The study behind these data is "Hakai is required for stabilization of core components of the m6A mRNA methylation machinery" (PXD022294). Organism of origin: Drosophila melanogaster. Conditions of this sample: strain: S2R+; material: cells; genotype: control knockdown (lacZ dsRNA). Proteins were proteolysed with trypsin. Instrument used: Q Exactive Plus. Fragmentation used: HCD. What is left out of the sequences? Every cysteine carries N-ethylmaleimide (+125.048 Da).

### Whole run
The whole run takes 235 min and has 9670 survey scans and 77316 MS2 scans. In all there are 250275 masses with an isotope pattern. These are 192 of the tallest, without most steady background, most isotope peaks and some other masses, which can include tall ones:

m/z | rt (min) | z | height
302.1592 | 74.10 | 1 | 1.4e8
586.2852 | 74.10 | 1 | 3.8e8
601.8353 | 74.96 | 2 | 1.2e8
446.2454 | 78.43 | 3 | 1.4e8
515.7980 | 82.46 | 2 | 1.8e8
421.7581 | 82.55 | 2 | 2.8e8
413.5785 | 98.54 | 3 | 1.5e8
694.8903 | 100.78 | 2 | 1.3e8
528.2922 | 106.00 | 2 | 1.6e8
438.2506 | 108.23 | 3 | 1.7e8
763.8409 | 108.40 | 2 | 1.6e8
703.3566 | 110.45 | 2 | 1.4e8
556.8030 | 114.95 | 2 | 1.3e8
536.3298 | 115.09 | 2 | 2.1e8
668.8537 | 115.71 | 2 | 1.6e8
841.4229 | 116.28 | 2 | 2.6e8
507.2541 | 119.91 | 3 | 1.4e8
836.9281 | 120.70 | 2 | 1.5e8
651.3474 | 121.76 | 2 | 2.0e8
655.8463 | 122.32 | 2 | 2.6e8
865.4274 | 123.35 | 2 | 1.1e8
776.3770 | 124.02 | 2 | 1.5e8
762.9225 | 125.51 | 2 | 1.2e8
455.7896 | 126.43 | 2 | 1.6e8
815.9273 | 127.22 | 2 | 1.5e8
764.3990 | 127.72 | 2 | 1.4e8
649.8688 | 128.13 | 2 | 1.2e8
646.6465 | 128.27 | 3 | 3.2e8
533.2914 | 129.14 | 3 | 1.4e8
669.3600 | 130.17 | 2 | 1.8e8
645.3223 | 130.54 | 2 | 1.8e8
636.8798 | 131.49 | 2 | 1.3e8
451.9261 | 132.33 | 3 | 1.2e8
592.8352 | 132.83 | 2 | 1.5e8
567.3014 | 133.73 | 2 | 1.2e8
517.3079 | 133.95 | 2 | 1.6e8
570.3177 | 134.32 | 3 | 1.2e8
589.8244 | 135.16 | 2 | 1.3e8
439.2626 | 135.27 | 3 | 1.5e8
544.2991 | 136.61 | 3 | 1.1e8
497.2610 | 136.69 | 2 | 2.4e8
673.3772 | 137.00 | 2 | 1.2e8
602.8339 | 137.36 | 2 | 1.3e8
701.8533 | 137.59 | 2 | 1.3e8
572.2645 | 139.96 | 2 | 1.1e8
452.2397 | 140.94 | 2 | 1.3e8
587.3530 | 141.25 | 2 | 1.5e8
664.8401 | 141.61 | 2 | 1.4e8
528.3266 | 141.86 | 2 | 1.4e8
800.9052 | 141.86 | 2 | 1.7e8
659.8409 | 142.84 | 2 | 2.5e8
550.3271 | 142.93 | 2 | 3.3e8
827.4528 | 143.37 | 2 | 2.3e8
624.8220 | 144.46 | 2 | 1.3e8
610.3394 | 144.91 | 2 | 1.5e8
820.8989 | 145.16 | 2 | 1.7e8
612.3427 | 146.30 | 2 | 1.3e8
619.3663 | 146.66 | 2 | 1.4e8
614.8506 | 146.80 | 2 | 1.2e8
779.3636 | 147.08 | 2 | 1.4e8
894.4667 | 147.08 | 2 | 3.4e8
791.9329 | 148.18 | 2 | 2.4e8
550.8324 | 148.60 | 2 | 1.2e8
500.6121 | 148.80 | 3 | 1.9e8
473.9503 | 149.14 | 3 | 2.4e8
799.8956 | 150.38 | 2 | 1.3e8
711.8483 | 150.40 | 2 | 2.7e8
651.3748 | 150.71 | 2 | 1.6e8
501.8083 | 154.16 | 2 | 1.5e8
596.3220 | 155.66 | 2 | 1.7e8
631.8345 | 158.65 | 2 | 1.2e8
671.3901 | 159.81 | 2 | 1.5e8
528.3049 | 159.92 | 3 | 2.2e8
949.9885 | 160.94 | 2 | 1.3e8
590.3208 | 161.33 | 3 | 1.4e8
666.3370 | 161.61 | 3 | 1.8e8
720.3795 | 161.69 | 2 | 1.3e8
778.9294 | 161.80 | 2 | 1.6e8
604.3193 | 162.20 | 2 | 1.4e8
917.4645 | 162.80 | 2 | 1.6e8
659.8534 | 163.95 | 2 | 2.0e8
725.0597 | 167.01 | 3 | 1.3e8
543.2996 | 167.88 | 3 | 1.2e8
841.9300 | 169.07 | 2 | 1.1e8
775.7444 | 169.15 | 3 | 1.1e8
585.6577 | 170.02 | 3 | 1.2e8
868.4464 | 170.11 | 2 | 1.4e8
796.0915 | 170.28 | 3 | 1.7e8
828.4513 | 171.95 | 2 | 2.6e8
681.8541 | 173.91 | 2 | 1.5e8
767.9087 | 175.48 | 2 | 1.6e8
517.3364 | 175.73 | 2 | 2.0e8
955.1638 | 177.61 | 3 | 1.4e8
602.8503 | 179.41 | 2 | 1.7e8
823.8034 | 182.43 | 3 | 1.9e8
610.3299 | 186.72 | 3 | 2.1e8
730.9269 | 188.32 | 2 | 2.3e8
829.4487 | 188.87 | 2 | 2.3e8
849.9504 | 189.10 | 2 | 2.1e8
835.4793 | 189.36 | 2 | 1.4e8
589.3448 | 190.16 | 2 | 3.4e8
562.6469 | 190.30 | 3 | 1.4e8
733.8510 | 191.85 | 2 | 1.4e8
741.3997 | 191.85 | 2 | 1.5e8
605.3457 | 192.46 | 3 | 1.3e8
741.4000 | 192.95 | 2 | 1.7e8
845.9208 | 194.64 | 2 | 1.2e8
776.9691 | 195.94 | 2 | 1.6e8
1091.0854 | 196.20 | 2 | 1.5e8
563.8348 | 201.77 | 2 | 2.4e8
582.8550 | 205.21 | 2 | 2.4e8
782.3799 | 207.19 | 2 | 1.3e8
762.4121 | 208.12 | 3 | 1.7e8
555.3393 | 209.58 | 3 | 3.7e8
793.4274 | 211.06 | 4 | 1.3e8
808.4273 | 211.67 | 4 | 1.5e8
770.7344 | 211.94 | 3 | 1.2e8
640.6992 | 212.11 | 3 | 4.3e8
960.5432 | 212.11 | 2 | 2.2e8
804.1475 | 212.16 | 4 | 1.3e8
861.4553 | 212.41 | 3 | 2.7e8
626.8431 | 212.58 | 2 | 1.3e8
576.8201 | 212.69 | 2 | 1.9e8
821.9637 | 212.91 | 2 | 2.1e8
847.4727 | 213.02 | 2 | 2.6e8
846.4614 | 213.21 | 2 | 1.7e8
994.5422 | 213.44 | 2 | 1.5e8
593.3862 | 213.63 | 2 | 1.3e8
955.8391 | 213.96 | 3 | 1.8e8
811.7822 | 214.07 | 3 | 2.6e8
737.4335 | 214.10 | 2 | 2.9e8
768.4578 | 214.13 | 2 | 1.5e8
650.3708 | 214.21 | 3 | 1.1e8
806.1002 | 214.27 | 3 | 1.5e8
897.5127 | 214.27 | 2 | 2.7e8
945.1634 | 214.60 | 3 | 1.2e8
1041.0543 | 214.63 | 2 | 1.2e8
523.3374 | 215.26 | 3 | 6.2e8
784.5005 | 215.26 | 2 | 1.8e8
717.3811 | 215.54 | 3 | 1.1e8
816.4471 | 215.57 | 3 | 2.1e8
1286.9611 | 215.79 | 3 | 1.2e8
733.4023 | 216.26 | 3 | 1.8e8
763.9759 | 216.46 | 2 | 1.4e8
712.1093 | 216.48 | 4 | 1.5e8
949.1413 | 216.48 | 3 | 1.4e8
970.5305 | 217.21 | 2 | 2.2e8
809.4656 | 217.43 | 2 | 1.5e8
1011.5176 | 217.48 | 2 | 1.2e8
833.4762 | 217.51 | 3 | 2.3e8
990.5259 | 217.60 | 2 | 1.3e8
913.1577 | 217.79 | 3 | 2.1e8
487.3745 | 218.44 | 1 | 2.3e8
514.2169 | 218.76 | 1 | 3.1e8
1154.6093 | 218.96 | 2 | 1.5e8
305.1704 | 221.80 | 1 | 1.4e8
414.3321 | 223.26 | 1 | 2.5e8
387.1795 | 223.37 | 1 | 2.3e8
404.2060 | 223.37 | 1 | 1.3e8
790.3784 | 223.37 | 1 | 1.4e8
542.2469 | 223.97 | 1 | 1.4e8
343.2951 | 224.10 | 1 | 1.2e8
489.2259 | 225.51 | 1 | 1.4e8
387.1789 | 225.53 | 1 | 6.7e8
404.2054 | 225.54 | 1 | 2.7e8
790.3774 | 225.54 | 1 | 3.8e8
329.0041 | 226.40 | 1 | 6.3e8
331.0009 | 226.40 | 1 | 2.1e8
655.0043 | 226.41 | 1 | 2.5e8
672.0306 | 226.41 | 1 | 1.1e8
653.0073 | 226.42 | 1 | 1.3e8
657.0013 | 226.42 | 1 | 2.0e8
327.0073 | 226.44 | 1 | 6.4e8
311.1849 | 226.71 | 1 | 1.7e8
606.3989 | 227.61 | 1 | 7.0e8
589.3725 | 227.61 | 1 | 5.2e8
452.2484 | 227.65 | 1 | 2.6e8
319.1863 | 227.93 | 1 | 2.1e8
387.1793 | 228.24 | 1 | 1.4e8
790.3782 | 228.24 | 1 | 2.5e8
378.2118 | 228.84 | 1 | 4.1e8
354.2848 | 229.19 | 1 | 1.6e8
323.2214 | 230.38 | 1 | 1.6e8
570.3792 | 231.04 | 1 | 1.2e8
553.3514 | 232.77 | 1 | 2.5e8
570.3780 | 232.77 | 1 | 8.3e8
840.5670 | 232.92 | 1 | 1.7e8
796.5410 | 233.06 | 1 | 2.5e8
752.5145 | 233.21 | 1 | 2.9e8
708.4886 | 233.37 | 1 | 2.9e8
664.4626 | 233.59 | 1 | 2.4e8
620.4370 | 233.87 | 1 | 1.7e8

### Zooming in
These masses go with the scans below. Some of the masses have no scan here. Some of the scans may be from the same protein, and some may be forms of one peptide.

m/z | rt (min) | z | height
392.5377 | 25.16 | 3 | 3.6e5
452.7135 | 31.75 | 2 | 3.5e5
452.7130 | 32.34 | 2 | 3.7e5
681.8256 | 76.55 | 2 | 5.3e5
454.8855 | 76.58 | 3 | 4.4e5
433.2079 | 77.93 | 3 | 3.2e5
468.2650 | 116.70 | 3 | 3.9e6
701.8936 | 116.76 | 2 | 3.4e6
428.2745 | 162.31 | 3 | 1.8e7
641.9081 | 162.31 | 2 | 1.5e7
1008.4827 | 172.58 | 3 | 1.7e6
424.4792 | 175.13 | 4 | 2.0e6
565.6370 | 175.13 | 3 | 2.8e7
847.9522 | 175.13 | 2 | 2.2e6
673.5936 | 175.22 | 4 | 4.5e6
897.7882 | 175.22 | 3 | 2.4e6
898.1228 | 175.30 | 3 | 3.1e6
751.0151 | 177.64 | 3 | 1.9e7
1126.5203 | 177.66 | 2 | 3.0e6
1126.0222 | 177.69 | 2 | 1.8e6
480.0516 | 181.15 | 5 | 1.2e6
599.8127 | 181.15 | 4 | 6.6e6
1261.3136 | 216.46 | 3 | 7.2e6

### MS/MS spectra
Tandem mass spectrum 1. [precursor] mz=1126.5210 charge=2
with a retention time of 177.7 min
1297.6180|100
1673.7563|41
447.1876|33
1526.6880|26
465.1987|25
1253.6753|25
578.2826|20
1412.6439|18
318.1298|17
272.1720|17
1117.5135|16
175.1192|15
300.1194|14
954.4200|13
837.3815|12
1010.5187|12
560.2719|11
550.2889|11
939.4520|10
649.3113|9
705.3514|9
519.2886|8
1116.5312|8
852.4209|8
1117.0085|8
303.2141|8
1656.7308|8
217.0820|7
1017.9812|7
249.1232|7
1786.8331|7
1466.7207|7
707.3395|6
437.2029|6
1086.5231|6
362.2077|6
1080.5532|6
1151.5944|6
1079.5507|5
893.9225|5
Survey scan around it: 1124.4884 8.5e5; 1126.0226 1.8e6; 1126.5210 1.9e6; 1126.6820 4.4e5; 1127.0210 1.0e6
What each peak is: [(175.1192, "y1 +R"), (303.2141, "y2 +K"), (519.2886, "y4 +SE"), (705.3514, "y6 +GE"), (852.4209, "y7 +F"), (939.4520, "y8 +S"), (1086.5231, "y9 +F"), (1297.6180, "y11 +PN"), (649.3113, "y11(2+)"), (1412.6439, "y12 +D"), (1526.6880, "y13 +N"), (1673.7563, "y14 +F"), (837.3815, "y14(2+)"), (1786.8331, "y15 +I"), (893.9225, "y15(2+)"), (1017.9812, "y17(2+) +TF"), (217.0820, "b2 +SE"), (318.1298, "b3 +T"), (465.1987, "b4 +F"), (578.2826, "b5 +I"), (954.4200, "b8 +FND"), (1656.7308, "y14-17"), (300.1194, "b3-18"), (447.1876, "b4-18"), (560.2719, "b5-18"), (707.3395, "b6-18"), (437.2029, "a4"), (550.2889, "a5"), (1117.0085, "precursor-18(2+)"), (1117.5135, "precursor-17(2+)"), (249.1232, "int. TF"), (362.2077, "int. TFI")]
Top candidate: SETFIFNDPNFSFGESEKR selected as M+1 - firm
Source protein: Kismet, isoform C (kis, B7Z002)

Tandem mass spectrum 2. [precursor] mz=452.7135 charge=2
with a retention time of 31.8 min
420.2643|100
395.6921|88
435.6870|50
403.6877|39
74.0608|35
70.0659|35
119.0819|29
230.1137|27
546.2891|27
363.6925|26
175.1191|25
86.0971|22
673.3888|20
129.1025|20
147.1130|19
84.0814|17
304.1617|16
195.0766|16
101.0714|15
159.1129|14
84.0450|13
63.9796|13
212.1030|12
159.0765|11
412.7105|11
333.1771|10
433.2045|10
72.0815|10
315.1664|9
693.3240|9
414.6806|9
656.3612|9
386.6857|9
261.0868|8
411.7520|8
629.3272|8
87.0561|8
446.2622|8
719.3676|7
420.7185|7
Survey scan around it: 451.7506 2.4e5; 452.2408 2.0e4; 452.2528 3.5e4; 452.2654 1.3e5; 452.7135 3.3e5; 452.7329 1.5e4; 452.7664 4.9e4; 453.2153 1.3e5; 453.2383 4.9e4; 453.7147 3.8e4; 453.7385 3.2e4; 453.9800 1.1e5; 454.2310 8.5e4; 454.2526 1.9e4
What each peak is: [(175.1191, "y1 +R"), (304.1617, "y2 +E"), (433.2045, "y3 +E"), (546.2891, "y4 +L"), (693.3240, "y5 +M[Oxidation]"), (395.6921, "y6(2+) +P"), (212.1030, "b2 +NP"), (629.3272, "y5-64"), (363.6925, "y6-64(2+)"), (386.6857, "y6-18(2+)"), (195.0766, "b2-17"), (87.0561, "a1"), (70.0659, "immonium P"), (84.0450, "immonium E-18"), (86.0971, "immonium L/I")]
Top candidate: NPM[Oxidation]LEER - firm
Source protein: Kismet, isoform C (kis, B7Z002)

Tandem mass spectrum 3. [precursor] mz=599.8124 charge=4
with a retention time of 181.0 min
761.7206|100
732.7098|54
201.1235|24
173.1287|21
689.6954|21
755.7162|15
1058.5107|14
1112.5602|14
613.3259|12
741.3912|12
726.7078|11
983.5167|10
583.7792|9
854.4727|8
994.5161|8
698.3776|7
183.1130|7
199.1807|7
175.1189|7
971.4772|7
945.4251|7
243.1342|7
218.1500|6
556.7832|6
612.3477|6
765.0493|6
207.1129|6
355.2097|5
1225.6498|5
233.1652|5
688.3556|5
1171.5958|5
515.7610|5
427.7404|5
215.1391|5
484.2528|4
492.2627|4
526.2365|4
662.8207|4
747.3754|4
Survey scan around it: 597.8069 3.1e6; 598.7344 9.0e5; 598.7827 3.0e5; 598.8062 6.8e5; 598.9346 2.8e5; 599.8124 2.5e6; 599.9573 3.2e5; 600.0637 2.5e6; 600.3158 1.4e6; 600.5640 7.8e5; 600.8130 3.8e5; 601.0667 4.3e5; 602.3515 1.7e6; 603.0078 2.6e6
What each peak is: [(218.1500, "y2 +AK"), (355.2097, "y3 +H"), (484.2528, "y4 +E"), (612.3477, "y5 +K"), (741.3912, "y6 +E"), (854.4727, "y7 +I"), (427.7404, "y7(2+)"), (983.5167, "y8 +E"), (492.2627, "y8(2+)"), (1112.5602, "y9 +E"), (556.7832, "y9(2+)"), (1225.6498, "y10 +I"), (613.3259, "y10(2+)"), (698.3776, "y12(2+) +GI"), (689.6954, "y18(3+)"), (732.7098, "y19(3+) +E"), (761.7206, "y20(3+) +S"), (201.1235, "b2 +LS"), (1058.5107, "b10"), (1171.5958, "b11 +I"), (183.1130, "b2-18"), (173.1287, "a2"), (215.1391, "int. LE-28"), (243.1342, "int. LE")]
Top candidate: LSESERGLEGIIEEIEKEHAK - firm
Source protein: Kismet, isoform C (kis, B7Z002)

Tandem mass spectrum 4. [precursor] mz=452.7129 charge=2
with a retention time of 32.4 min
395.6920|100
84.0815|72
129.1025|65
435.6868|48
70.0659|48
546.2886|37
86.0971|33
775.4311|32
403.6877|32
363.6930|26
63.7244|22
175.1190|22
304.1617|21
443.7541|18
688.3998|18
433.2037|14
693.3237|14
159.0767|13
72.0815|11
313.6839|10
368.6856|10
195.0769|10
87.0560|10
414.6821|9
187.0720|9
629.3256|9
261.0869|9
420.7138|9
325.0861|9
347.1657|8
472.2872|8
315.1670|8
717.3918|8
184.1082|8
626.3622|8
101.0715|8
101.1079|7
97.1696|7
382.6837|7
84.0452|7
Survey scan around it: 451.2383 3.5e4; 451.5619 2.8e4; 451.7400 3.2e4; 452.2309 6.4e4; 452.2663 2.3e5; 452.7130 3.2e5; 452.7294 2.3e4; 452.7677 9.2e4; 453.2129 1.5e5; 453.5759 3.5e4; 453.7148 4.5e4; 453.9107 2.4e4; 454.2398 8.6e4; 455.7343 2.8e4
The same precursor as scan 2. Shared peaks include scan 2's y1, y2, y3, y4, y5 and y6(2+).
What each peak is: [(175.1190, "y1 +R"), (304.1617, "y2 +E"), (433.2037, "y3 +E"), (546.2886, "y4 +L"), (693.3237, "y5 +M[Oxidation]"), (347.1657, "y5(2+)"), (395.6920, "y6(2+) +P"), (629.3256, "y5-64"), (315.1670, "y5-64(2+)"), (363.6930, "y6-64(2+)"), (195.0769, "b2-17"), (87.0560, "a1"), (184.1082, "a2"), (420.7138, "precursor-64(2+)"), (70.0659, "immonium P"), (84.0452, "immonium E-18"), (86.0971, "immonium L/I")]
Top candidate: NPM[Oxidation]LEER - firm
Source protein: Kismet, isoform C (kis, B7Z002)

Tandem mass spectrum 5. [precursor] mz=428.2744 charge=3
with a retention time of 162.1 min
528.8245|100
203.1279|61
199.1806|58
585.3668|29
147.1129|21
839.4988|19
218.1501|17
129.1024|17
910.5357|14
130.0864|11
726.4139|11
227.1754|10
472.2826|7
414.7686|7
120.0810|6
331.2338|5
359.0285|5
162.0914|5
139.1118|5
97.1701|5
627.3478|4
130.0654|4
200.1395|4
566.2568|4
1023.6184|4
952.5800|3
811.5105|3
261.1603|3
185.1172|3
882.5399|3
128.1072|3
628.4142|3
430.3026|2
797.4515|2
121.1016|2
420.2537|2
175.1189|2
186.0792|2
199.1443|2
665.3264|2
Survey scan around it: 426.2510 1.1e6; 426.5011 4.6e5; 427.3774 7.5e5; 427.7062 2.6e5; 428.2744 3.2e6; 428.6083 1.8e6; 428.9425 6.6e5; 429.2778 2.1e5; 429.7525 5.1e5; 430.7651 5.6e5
What each peak is: [(147.1129, "y1 +K"), (218.1501, "y2 +A"), (331.2338, "y3 +L"), (430.3026, "y4 +V"), (414.7686, "y7(2+) +RLE"), (472.2826, "y8(2+) +D"), (528.8245, "y9(2+) +L"), (585.3668, "y10(2+) +I"), (227.1754, "b2 +LI"), (952.5800, "b8"), (129.1024, "y1-18"), (130.0864, "y1-17"), (200.1395, "y2-18"), (811.5105, "y7-17"), (199.1806, "a2")]
Top candidate: LILDRLEVLAK - firm
Source protein: Kismet, isoform C (kis, B7Z002)

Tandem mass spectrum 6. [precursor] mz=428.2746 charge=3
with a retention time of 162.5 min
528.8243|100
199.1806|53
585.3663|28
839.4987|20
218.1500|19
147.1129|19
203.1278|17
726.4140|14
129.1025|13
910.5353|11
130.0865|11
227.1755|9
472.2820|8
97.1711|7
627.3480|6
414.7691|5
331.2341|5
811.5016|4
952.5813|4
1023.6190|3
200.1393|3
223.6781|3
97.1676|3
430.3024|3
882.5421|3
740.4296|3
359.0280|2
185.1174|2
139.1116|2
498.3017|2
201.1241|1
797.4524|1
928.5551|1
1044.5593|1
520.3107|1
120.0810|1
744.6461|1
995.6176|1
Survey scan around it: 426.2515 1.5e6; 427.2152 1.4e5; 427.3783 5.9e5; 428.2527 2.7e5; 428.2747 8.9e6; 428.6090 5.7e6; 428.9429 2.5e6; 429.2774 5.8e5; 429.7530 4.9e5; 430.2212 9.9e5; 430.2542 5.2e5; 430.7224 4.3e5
The same precursor as scan 5 and at about the same time. Recurring here: that scan's y1, y2, y3, y4, y7(2+), y8(2+), y9(2+) and y10(2+).
What each peak is: [(147.1129, "y1 +K"), (218.1500, "y2 +A"), (331.2341, "y3 +L"), (430.3024, "y4 +V"), (414.7691, "y7(2+) +RLE"), (472.2820, "y8(2+) +D"), (528.8243, "y9(2+) +L"), (585.3663, "y10(2+) +I"), (227.1755, "b2 +LI"), (952.5813, "b8"), (129.1025, "y1-18"), (130.0865, "y1-17"), (200.1393, "y2-18"), (201.1241, "y2-17"), (811.5016, "y7-17"), (520.3107, "y9-17(2+)"), (199.1806, "a2"), (498.3017, "int. ILDR")]
Top candidate: LILDRLEVLAK - firm
Source protein: Kismet, isoform C (kis, B7Z002)

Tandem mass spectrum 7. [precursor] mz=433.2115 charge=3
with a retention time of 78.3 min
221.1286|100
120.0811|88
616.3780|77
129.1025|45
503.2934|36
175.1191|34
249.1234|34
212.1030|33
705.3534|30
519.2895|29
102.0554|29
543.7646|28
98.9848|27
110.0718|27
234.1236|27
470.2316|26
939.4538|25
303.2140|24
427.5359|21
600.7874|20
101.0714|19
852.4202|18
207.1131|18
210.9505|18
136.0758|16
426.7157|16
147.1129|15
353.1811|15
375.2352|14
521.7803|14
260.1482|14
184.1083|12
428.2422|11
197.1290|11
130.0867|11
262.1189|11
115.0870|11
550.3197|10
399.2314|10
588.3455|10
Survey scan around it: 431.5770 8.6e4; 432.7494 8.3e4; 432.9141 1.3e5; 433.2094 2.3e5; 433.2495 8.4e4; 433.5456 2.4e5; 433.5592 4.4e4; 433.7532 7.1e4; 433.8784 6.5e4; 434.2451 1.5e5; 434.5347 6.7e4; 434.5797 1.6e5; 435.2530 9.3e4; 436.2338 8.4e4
What each peak is: [(175.1191, "y1 +R"), (303.2140, "y2 +K"), (519.2895, "y4 +SE"), (260.1482, "y4(2+)"), (705.3534, "y6 +GE"), (353.1811, "y6(2+)"), (852.4202, "y7 +F"), (426.7157, "y7(2+)"), (939.4538, "y8 +S"), (470.2316, "y8(2+)"), (543.7646, "y9(2+) +F"), (600.7874, "y10(2+) +N"), (212.1030, "b2 +PN"), (184.1083, "a2"), (427.5359, "precursor-17(3+)"), (234.1236, "int. NF-28"), (262.1189, "int. NF"), (102.0554, "immonium E"), (120.0811, "immonium F")]
Top candidate: PNFSFGESEKR - firm
Source protein: Kismet, isoform C (kis, B7Z002)

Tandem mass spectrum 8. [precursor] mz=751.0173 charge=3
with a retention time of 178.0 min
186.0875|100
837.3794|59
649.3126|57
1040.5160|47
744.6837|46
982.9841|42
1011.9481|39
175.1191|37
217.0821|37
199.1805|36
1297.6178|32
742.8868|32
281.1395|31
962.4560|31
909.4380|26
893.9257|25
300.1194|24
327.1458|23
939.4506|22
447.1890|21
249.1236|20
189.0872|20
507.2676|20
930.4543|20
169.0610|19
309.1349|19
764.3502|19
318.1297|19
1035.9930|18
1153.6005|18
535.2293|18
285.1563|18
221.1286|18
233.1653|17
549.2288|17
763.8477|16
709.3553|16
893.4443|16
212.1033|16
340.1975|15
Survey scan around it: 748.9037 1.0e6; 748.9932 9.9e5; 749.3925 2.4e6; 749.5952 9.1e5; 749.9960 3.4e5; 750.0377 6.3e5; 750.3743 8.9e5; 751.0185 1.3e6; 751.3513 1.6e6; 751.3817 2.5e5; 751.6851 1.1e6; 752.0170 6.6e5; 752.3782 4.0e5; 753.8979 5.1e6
What each peak is: [(175.1191, "y1 +R"), (939.4506, "y8"), (1297.6178, "y11 +PNF"), (649.3126, "y11(2+)"), (763.8477, "y13(2+) +ND"), (837.3794, "y14(2+) +F"), (893.9257, "y15(2+) +I"), (217.0821, "b2 +SE"), (318.1297, "b3 +T"), (300.1194, "b3-18"), (447.1890, "b4-18"), (189.0872, "a2"), (764.3502, "y13(2+)+i")]
Top candidate: SETFIFNDPNFSFGESEKR - good
Source protein: Kismet, isoform C (kis, B7Z002)

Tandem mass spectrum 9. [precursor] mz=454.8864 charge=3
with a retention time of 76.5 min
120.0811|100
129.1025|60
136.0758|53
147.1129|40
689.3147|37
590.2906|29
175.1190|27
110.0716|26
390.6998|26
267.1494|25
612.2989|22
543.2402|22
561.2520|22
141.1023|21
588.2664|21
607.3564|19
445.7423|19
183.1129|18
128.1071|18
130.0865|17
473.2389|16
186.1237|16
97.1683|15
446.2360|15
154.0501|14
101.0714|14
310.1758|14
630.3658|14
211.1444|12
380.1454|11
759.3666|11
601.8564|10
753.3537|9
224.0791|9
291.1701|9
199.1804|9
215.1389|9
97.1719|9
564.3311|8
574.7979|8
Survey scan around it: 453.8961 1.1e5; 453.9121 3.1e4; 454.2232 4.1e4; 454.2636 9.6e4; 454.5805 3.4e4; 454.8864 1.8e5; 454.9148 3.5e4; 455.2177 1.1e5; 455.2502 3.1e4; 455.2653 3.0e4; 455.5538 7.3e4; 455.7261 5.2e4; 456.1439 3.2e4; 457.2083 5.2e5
What each peak is: [(147.1129, "y1 +K"), (310.1758, "y2 +Y"), (473.2389, "y3 +Y"), (588.2664, "y4 +D"), (689.3147, "y5 +T"), (561.2520, "b5"), (129.1025, "y1-18"), (130.0865, "y1-17"), (543.2402, "b5-18"), (380.1454, "int. TDY"), (136.0758, "immonium Y")]
Top candidate: KSDETLTDYYK - firm
Source protein: Kismet, isoform C (kis, B7Z002)

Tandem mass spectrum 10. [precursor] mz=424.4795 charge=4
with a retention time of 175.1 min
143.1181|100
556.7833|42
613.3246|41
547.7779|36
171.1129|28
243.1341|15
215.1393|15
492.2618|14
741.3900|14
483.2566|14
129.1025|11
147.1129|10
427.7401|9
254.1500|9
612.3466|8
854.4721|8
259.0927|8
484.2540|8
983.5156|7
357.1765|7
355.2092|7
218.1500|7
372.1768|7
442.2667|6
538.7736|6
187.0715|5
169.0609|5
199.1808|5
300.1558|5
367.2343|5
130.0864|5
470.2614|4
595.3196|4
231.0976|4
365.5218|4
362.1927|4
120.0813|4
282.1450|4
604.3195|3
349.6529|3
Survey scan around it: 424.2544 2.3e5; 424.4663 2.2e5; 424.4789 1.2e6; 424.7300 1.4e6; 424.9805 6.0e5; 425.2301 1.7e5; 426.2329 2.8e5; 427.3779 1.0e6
Against scan 3, the neutral mass is about 701.33 Da lighter. The peaks in common include scan 3's y5, y6, y7, y7(2+), y8, y8(2+), y9(2+) and y10(2+). Shifted by that mass: that scan's b10 to 357.1765 (b4 here), b11 to 470.2614 (b5 here).
What each peak is: [(147.1129, "y1 +K"), (218.1500, "y2 +A"), (355.2092, "y3 +H"), (484.2540, "y4 +E"), (612.3466, "y5 +K"), (741.3900, "y6 +E"), (854.4721, "y7 +I"), (427.7401, "y7(2+)"), (983.5156, "y8 +E"), (492.2618, "y8(2+)"), (556.7833, "y9(2+) +E"), (613.3246, "y10(2+) +I"), (171.1129, "b2 +GL"), (300.1558, "b3 +E"), (357.1765, "b4 +G"), (470.2614, "b5 +I"), (129.1025, "y1-18"), (130.0864, "y1-17"), (595.3196, "y5-17"), (362.1927, "y6-18(2+)"), (483.2566, "y8-18(2+)"), (547.7779, "y9-18(2+)"), (604.3195, "y10-18(2+)"), (282.1450, "b3-18"), (143.1181, "a2"), (442.2667, "a5"), (169.0609, "int. EG-18"), (187.0715, "int. EG"), (215.1393, "int. LE-28"), (231.0976, "int. EE-28"), (243.1341, "int. LE"), (259.0927, "int. EE"), (372.1768, "int. IEE")]
Top candidate: GLEGIIEEIEKEHAK - firm
Source protein: Kismet, isoform C (kis, B7Z002)

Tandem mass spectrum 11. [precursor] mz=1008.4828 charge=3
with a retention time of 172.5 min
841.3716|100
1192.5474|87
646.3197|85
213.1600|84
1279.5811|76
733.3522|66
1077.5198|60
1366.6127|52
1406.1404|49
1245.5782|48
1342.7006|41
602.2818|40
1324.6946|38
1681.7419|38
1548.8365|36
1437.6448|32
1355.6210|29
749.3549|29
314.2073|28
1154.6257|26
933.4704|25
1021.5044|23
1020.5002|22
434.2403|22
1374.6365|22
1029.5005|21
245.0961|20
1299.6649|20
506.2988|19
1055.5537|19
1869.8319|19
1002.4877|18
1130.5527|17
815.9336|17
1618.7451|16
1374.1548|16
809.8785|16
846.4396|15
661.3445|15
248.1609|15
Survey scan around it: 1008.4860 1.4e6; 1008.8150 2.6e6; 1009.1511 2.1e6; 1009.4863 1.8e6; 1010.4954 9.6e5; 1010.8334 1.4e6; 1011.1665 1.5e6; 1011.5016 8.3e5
What each peak is: [(248.1609, "y2 +TK"), (434.2403, "y3 +W"), (646.3197, "y5 +PD"), (733.3522, "y6 +S"), (846.4396, "y7 +L"), (933.4704, "y8 +S"), (1020.5002, "y9 +S"), (1077.5198, "y10 +G"), (1192.5474, "y11 +N[Deamidated]"), (1279.5811, "y12 +S"), (1366.6127, "y13 +S"), (1437.6448, "y14 +A"), (1681.7419, "y16 +PM[Oxidation]"), (841.3716, "y16(2+)"), (1869.8319, "y18 +ST"), (1245.5782, "y24(2+)"), (1355.6210, "y26(2+) +GY"), (1406.1404, "y27(2+) +T"), (213.1600, "b2 +VL"), (314.2073, "b3 +T"), (1055.5537, "b10"), (1154.6257, "b11 +V"), (1342.7006, "b13 +ST"), (1324.6946, "b13-18"), (245.0961, "int. PM[Oxidation]"), (1021.5044, "y9+i")]
Top candidate: VLTGYGVDLHVSTPM[Oxidation]ASSN[Deamidated]GSSLSPDWTK - good
Source protein: Kismet, isoform C (kis, B7Z002)

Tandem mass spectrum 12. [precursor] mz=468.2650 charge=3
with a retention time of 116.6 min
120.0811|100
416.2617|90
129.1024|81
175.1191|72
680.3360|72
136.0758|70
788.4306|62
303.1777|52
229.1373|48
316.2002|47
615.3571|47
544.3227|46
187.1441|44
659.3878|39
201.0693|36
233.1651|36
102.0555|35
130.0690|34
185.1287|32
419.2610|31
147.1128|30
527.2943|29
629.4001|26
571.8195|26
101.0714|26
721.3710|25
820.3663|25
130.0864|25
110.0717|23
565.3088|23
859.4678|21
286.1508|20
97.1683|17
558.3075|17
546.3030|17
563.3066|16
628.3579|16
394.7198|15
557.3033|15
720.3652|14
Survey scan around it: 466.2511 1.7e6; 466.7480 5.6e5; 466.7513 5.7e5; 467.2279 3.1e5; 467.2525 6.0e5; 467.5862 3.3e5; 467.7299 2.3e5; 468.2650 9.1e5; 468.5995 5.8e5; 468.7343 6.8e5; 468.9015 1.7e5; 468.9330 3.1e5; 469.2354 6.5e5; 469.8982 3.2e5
What each peak is: [(175.1191, "y1 +R"), (303.1777, "y2 +Q"), (416.2617, "y3 +I"), (544.3227, "y4 +Q"), (615.3571, "y5 +A"), (571.8195, "y9(2+)"), (628.3579, "y10(2+) +I"), (546.3030, "b4"), (659.3878, "b5 +L"), (788.4306, "b6 +E"), (394.7198, "b6(2+)"), (859.4678, "b7 +A"), (286.1508, "y2-17"), (527.2943, "y4-17"), (563.3066, "y9-17(2+)"), (233.1651, "a2"), (101.0714, "immonium Q"), (102.0555, "immonium E"), (120.0811, "immonium F")]
Top candidate: FIRELEAQIQR - firm
Source protein: Kismet, isoform C (kis, B7Z002)

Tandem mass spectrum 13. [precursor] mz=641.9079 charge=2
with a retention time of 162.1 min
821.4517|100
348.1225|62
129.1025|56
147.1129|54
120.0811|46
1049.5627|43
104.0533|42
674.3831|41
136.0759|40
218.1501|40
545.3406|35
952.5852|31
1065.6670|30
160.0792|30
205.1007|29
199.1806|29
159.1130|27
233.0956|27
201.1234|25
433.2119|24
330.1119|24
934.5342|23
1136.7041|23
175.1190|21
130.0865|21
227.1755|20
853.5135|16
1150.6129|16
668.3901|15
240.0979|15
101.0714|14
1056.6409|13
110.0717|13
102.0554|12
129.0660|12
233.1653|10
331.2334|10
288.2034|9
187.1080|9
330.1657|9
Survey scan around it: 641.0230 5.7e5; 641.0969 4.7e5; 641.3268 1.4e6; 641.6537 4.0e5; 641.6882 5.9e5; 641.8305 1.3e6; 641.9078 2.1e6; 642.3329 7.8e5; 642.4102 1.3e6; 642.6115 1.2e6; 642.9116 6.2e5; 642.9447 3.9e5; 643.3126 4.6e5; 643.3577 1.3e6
Same neutral mass as scan 5, in a different charge state and at about the same time. Recurring here: scan 5's b2, b8, y1, y2 and y3.
What each peak is: [(147.1129, "y1 +K"), (218.1501, "y2 +A"), (331.2334, "y3 +L"), (1056.6409, "y9"), (227.1755, "b2 +LI"), (853.5135, "b7"), (952.5852, "b8 +V"), (1065.6670, "b9 +L"), (1136.7041, "b10 +A"), (129.1025, "y1-18"), (130.0865, "y1-17"), (201.1234, "y2-17"), (199.1806, "a2"), (102.0554, "immonium E")]
Top candidate: LILDRLEVLAK - firm
Source protein: Kismet, isoform C (kis, B7Z002)

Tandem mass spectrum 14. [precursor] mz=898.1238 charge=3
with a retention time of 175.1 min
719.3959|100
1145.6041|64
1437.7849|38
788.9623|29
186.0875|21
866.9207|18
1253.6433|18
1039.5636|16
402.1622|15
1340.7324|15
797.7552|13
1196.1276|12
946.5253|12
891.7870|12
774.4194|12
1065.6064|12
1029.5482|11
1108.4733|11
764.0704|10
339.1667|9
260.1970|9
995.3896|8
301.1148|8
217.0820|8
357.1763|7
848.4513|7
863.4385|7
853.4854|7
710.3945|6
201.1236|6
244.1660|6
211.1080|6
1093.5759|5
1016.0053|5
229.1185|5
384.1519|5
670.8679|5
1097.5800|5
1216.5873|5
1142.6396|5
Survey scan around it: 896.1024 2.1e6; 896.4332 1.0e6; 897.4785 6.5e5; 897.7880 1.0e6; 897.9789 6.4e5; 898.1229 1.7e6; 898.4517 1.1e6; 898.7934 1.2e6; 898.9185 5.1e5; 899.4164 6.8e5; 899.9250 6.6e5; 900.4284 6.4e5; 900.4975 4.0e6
What each peak is: [(260.1970, "y2 +LK"), (788.9623, "y14(2+)"), (853.4854, "y15(2+) +E"), (946.5253, "y16(2+) +W"), (1039.5636, "y17(2+) +W"), (1145.6041, "y19(2+) +PD"), (1196.1276, "y20(2+) +T"), (797.7552, "y20(3+)"), (1253.6433, "y21(2+) +D"), (186.0875, "b2 +NA"), (301.1148, "b3 +D"), (402.1622, "b4 +T"), (1216.5873, "b21(2+)"), (384.1519, "b4-18"), (891.7870, "precursor-18(3+)"), (217.0820, "int. DT")]
Top candidate: NADTPDWWEPGRHDKELITAVLK selected as M+1 - good
Source protein: Kismet, isoform C (kis, B7Z002)

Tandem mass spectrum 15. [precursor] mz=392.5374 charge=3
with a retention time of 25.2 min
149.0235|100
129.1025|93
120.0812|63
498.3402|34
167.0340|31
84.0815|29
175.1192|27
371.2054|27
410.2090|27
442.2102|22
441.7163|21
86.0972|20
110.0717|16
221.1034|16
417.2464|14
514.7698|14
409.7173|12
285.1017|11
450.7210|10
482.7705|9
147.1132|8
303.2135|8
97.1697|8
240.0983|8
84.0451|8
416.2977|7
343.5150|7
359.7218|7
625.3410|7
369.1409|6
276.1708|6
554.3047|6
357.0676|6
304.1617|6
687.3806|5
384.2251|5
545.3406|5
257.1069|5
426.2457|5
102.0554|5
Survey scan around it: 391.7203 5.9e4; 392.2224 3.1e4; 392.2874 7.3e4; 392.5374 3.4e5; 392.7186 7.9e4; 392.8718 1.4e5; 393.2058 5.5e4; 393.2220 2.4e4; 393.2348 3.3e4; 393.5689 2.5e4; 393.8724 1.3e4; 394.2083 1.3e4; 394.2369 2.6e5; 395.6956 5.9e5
What each peak is: [(175.1192, "y1 +R"), (304.1617, "y2 +E"), (417.2464, "y3 +L"), (554.3047, "y4 +H"), (625.3410, "y5 +A"), (450.7210, "y7(2+) +QM[Oxidation]"), (514.7698, "y8(2+) +K"), (343.5150, "y8(3+)"), (276.1708, "b2 +FK"), (441.7163, "y7-18(2+)"), (442.2102, "y7-17(2+)"), (482.7705, "y8-64(2+)"), (371.2054, "precursor-64(3+)"), (84.0451, "immonium E-18"), (84.0815, "immonium K-17"), (86.0972, "immonium L/I"), (102.0554, "immonium E"), (110.0717, "immonium H"), (120.0812, "immonium F")]
Top candidate: FKQM[Oxidation]AHLER - firm
Source protein: Kismet, isoform C (kis, B7Z002)

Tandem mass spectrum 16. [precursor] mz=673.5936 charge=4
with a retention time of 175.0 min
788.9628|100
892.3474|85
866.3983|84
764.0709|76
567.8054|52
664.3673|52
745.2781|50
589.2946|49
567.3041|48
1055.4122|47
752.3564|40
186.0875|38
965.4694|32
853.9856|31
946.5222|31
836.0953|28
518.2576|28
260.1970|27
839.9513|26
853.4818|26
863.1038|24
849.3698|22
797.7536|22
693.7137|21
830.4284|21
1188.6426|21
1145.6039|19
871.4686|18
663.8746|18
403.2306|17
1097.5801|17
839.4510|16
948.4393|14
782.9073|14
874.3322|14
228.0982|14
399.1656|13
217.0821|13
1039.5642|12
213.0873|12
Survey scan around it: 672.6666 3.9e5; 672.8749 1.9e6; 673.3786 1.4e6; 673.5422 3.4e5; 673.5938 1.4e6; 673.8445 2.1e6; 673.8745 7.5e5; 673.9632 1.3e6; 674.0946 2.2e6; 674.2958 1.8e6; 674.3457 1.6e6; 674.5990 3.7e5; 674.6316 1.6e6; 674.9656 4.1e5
What each peak is: [(260.1970, "y2 +LK"), (788.9628, "y14(2+)"), (853.4818, "y15(2+) +E"), (946.5222, "y16(2+) +W"), (1039.5642, "y17(2+) +W"), (1145.6039, "y19(2+) +PD"), (764.0709, "y19(3+)"), (797.7536, "y20(3+) +T"), (836.0953, "y21(3+) +D"), (186.0875, "b2 +NA"), (399.1656, "int. PDW"), (853.9856, "y15(2+)+i")]
Top candidate: NADTPDWWEPGRHDKELITAVLK - good
Source protein: Kismet, isoform C (kis, B7Z002)
Probable co-eluting peptide: HTDDFEFYVNYADLDR, 3+, precursor 673.96. Ions: y3 403.2306, y4 518.2576, y5 589.2946, b6 745.2781, y6 752.3564, y7 866.3983, b7 892.3474, y8 965.4694, b8 1055.4122

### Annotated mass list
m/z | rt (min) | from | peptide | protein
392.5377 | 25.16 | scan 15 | FKQM[Oxidation]AHLER | kis
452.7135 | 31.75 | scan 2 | NPM[Oxidation]LEER | kis
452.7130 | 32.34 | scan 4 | NPM[Oxidation]LEER | kis
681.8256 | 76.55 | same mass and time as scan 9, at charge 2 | KSDETLTDYYK | kis
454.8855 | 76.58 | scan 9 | KSDETLTDYYK | kis
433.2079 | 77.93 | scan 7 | PNFSFGESEKR | kis
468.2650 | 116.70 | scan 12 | FIRELEAQIQR | kis
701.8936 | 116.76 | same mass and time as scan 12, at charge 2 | FIRELEAQIQR | kis
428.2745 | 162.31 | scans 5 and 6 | LILDRLEVLAK | kis
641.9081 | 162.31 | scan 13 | LILDRLEVLAK | kis
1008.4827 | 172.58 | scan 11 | VLTGYGVDLHVSTPM[Oxidation]ASSN[Deamidated]GSSLSPDWTK | kis
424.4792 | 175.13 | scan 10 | GLEGIIEEIEKEHAK | kis
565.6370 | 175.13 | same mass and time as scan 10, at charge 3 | GLEGIIEEIEKEHAK | kis
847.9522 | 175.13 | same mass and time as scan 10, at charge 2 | GLEGIIEEIEKEHAK | kis
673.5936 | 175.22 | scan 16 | NADTPDWWEPGRHDKELITAVLK | kis
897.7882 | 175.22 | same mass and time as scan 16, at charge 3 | NADTPDWWEPGRHDKELITAVLK | kis
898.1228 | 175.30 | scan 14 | NADTPDWWEPGRHDKELITAVLK selected as M+1 | kis
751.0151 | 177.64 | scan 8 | SETFIFNDPNFSFGESEKR | kis
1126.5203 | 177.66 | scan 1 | SETFIFNDPNFSFGESEKR selected as M+1 | kis
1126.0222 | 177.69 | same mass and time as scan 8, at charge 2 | SETFIFNDPNFSFGESEKR | kis
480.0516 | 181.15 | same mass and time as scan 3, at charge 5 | LSESERGLEGIIEEIEKEHAK | kis
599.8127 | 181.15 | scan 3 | LSESERGLEGIIEEIEKEHAK | kis
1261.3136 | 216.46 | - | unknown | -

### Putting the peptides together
- Scans 1, 2, 3, 4, 5, 6, 7, 8, 9, 10, 11, 12, 13, 14, 15 and 16: 11 peptides of Kismet, isoform C (kis, B7Z002). These scans cover residues 3450-3498, 3512-3543, 3550-3556, 3563-3585 and 3591-3620 of its 5517 residues.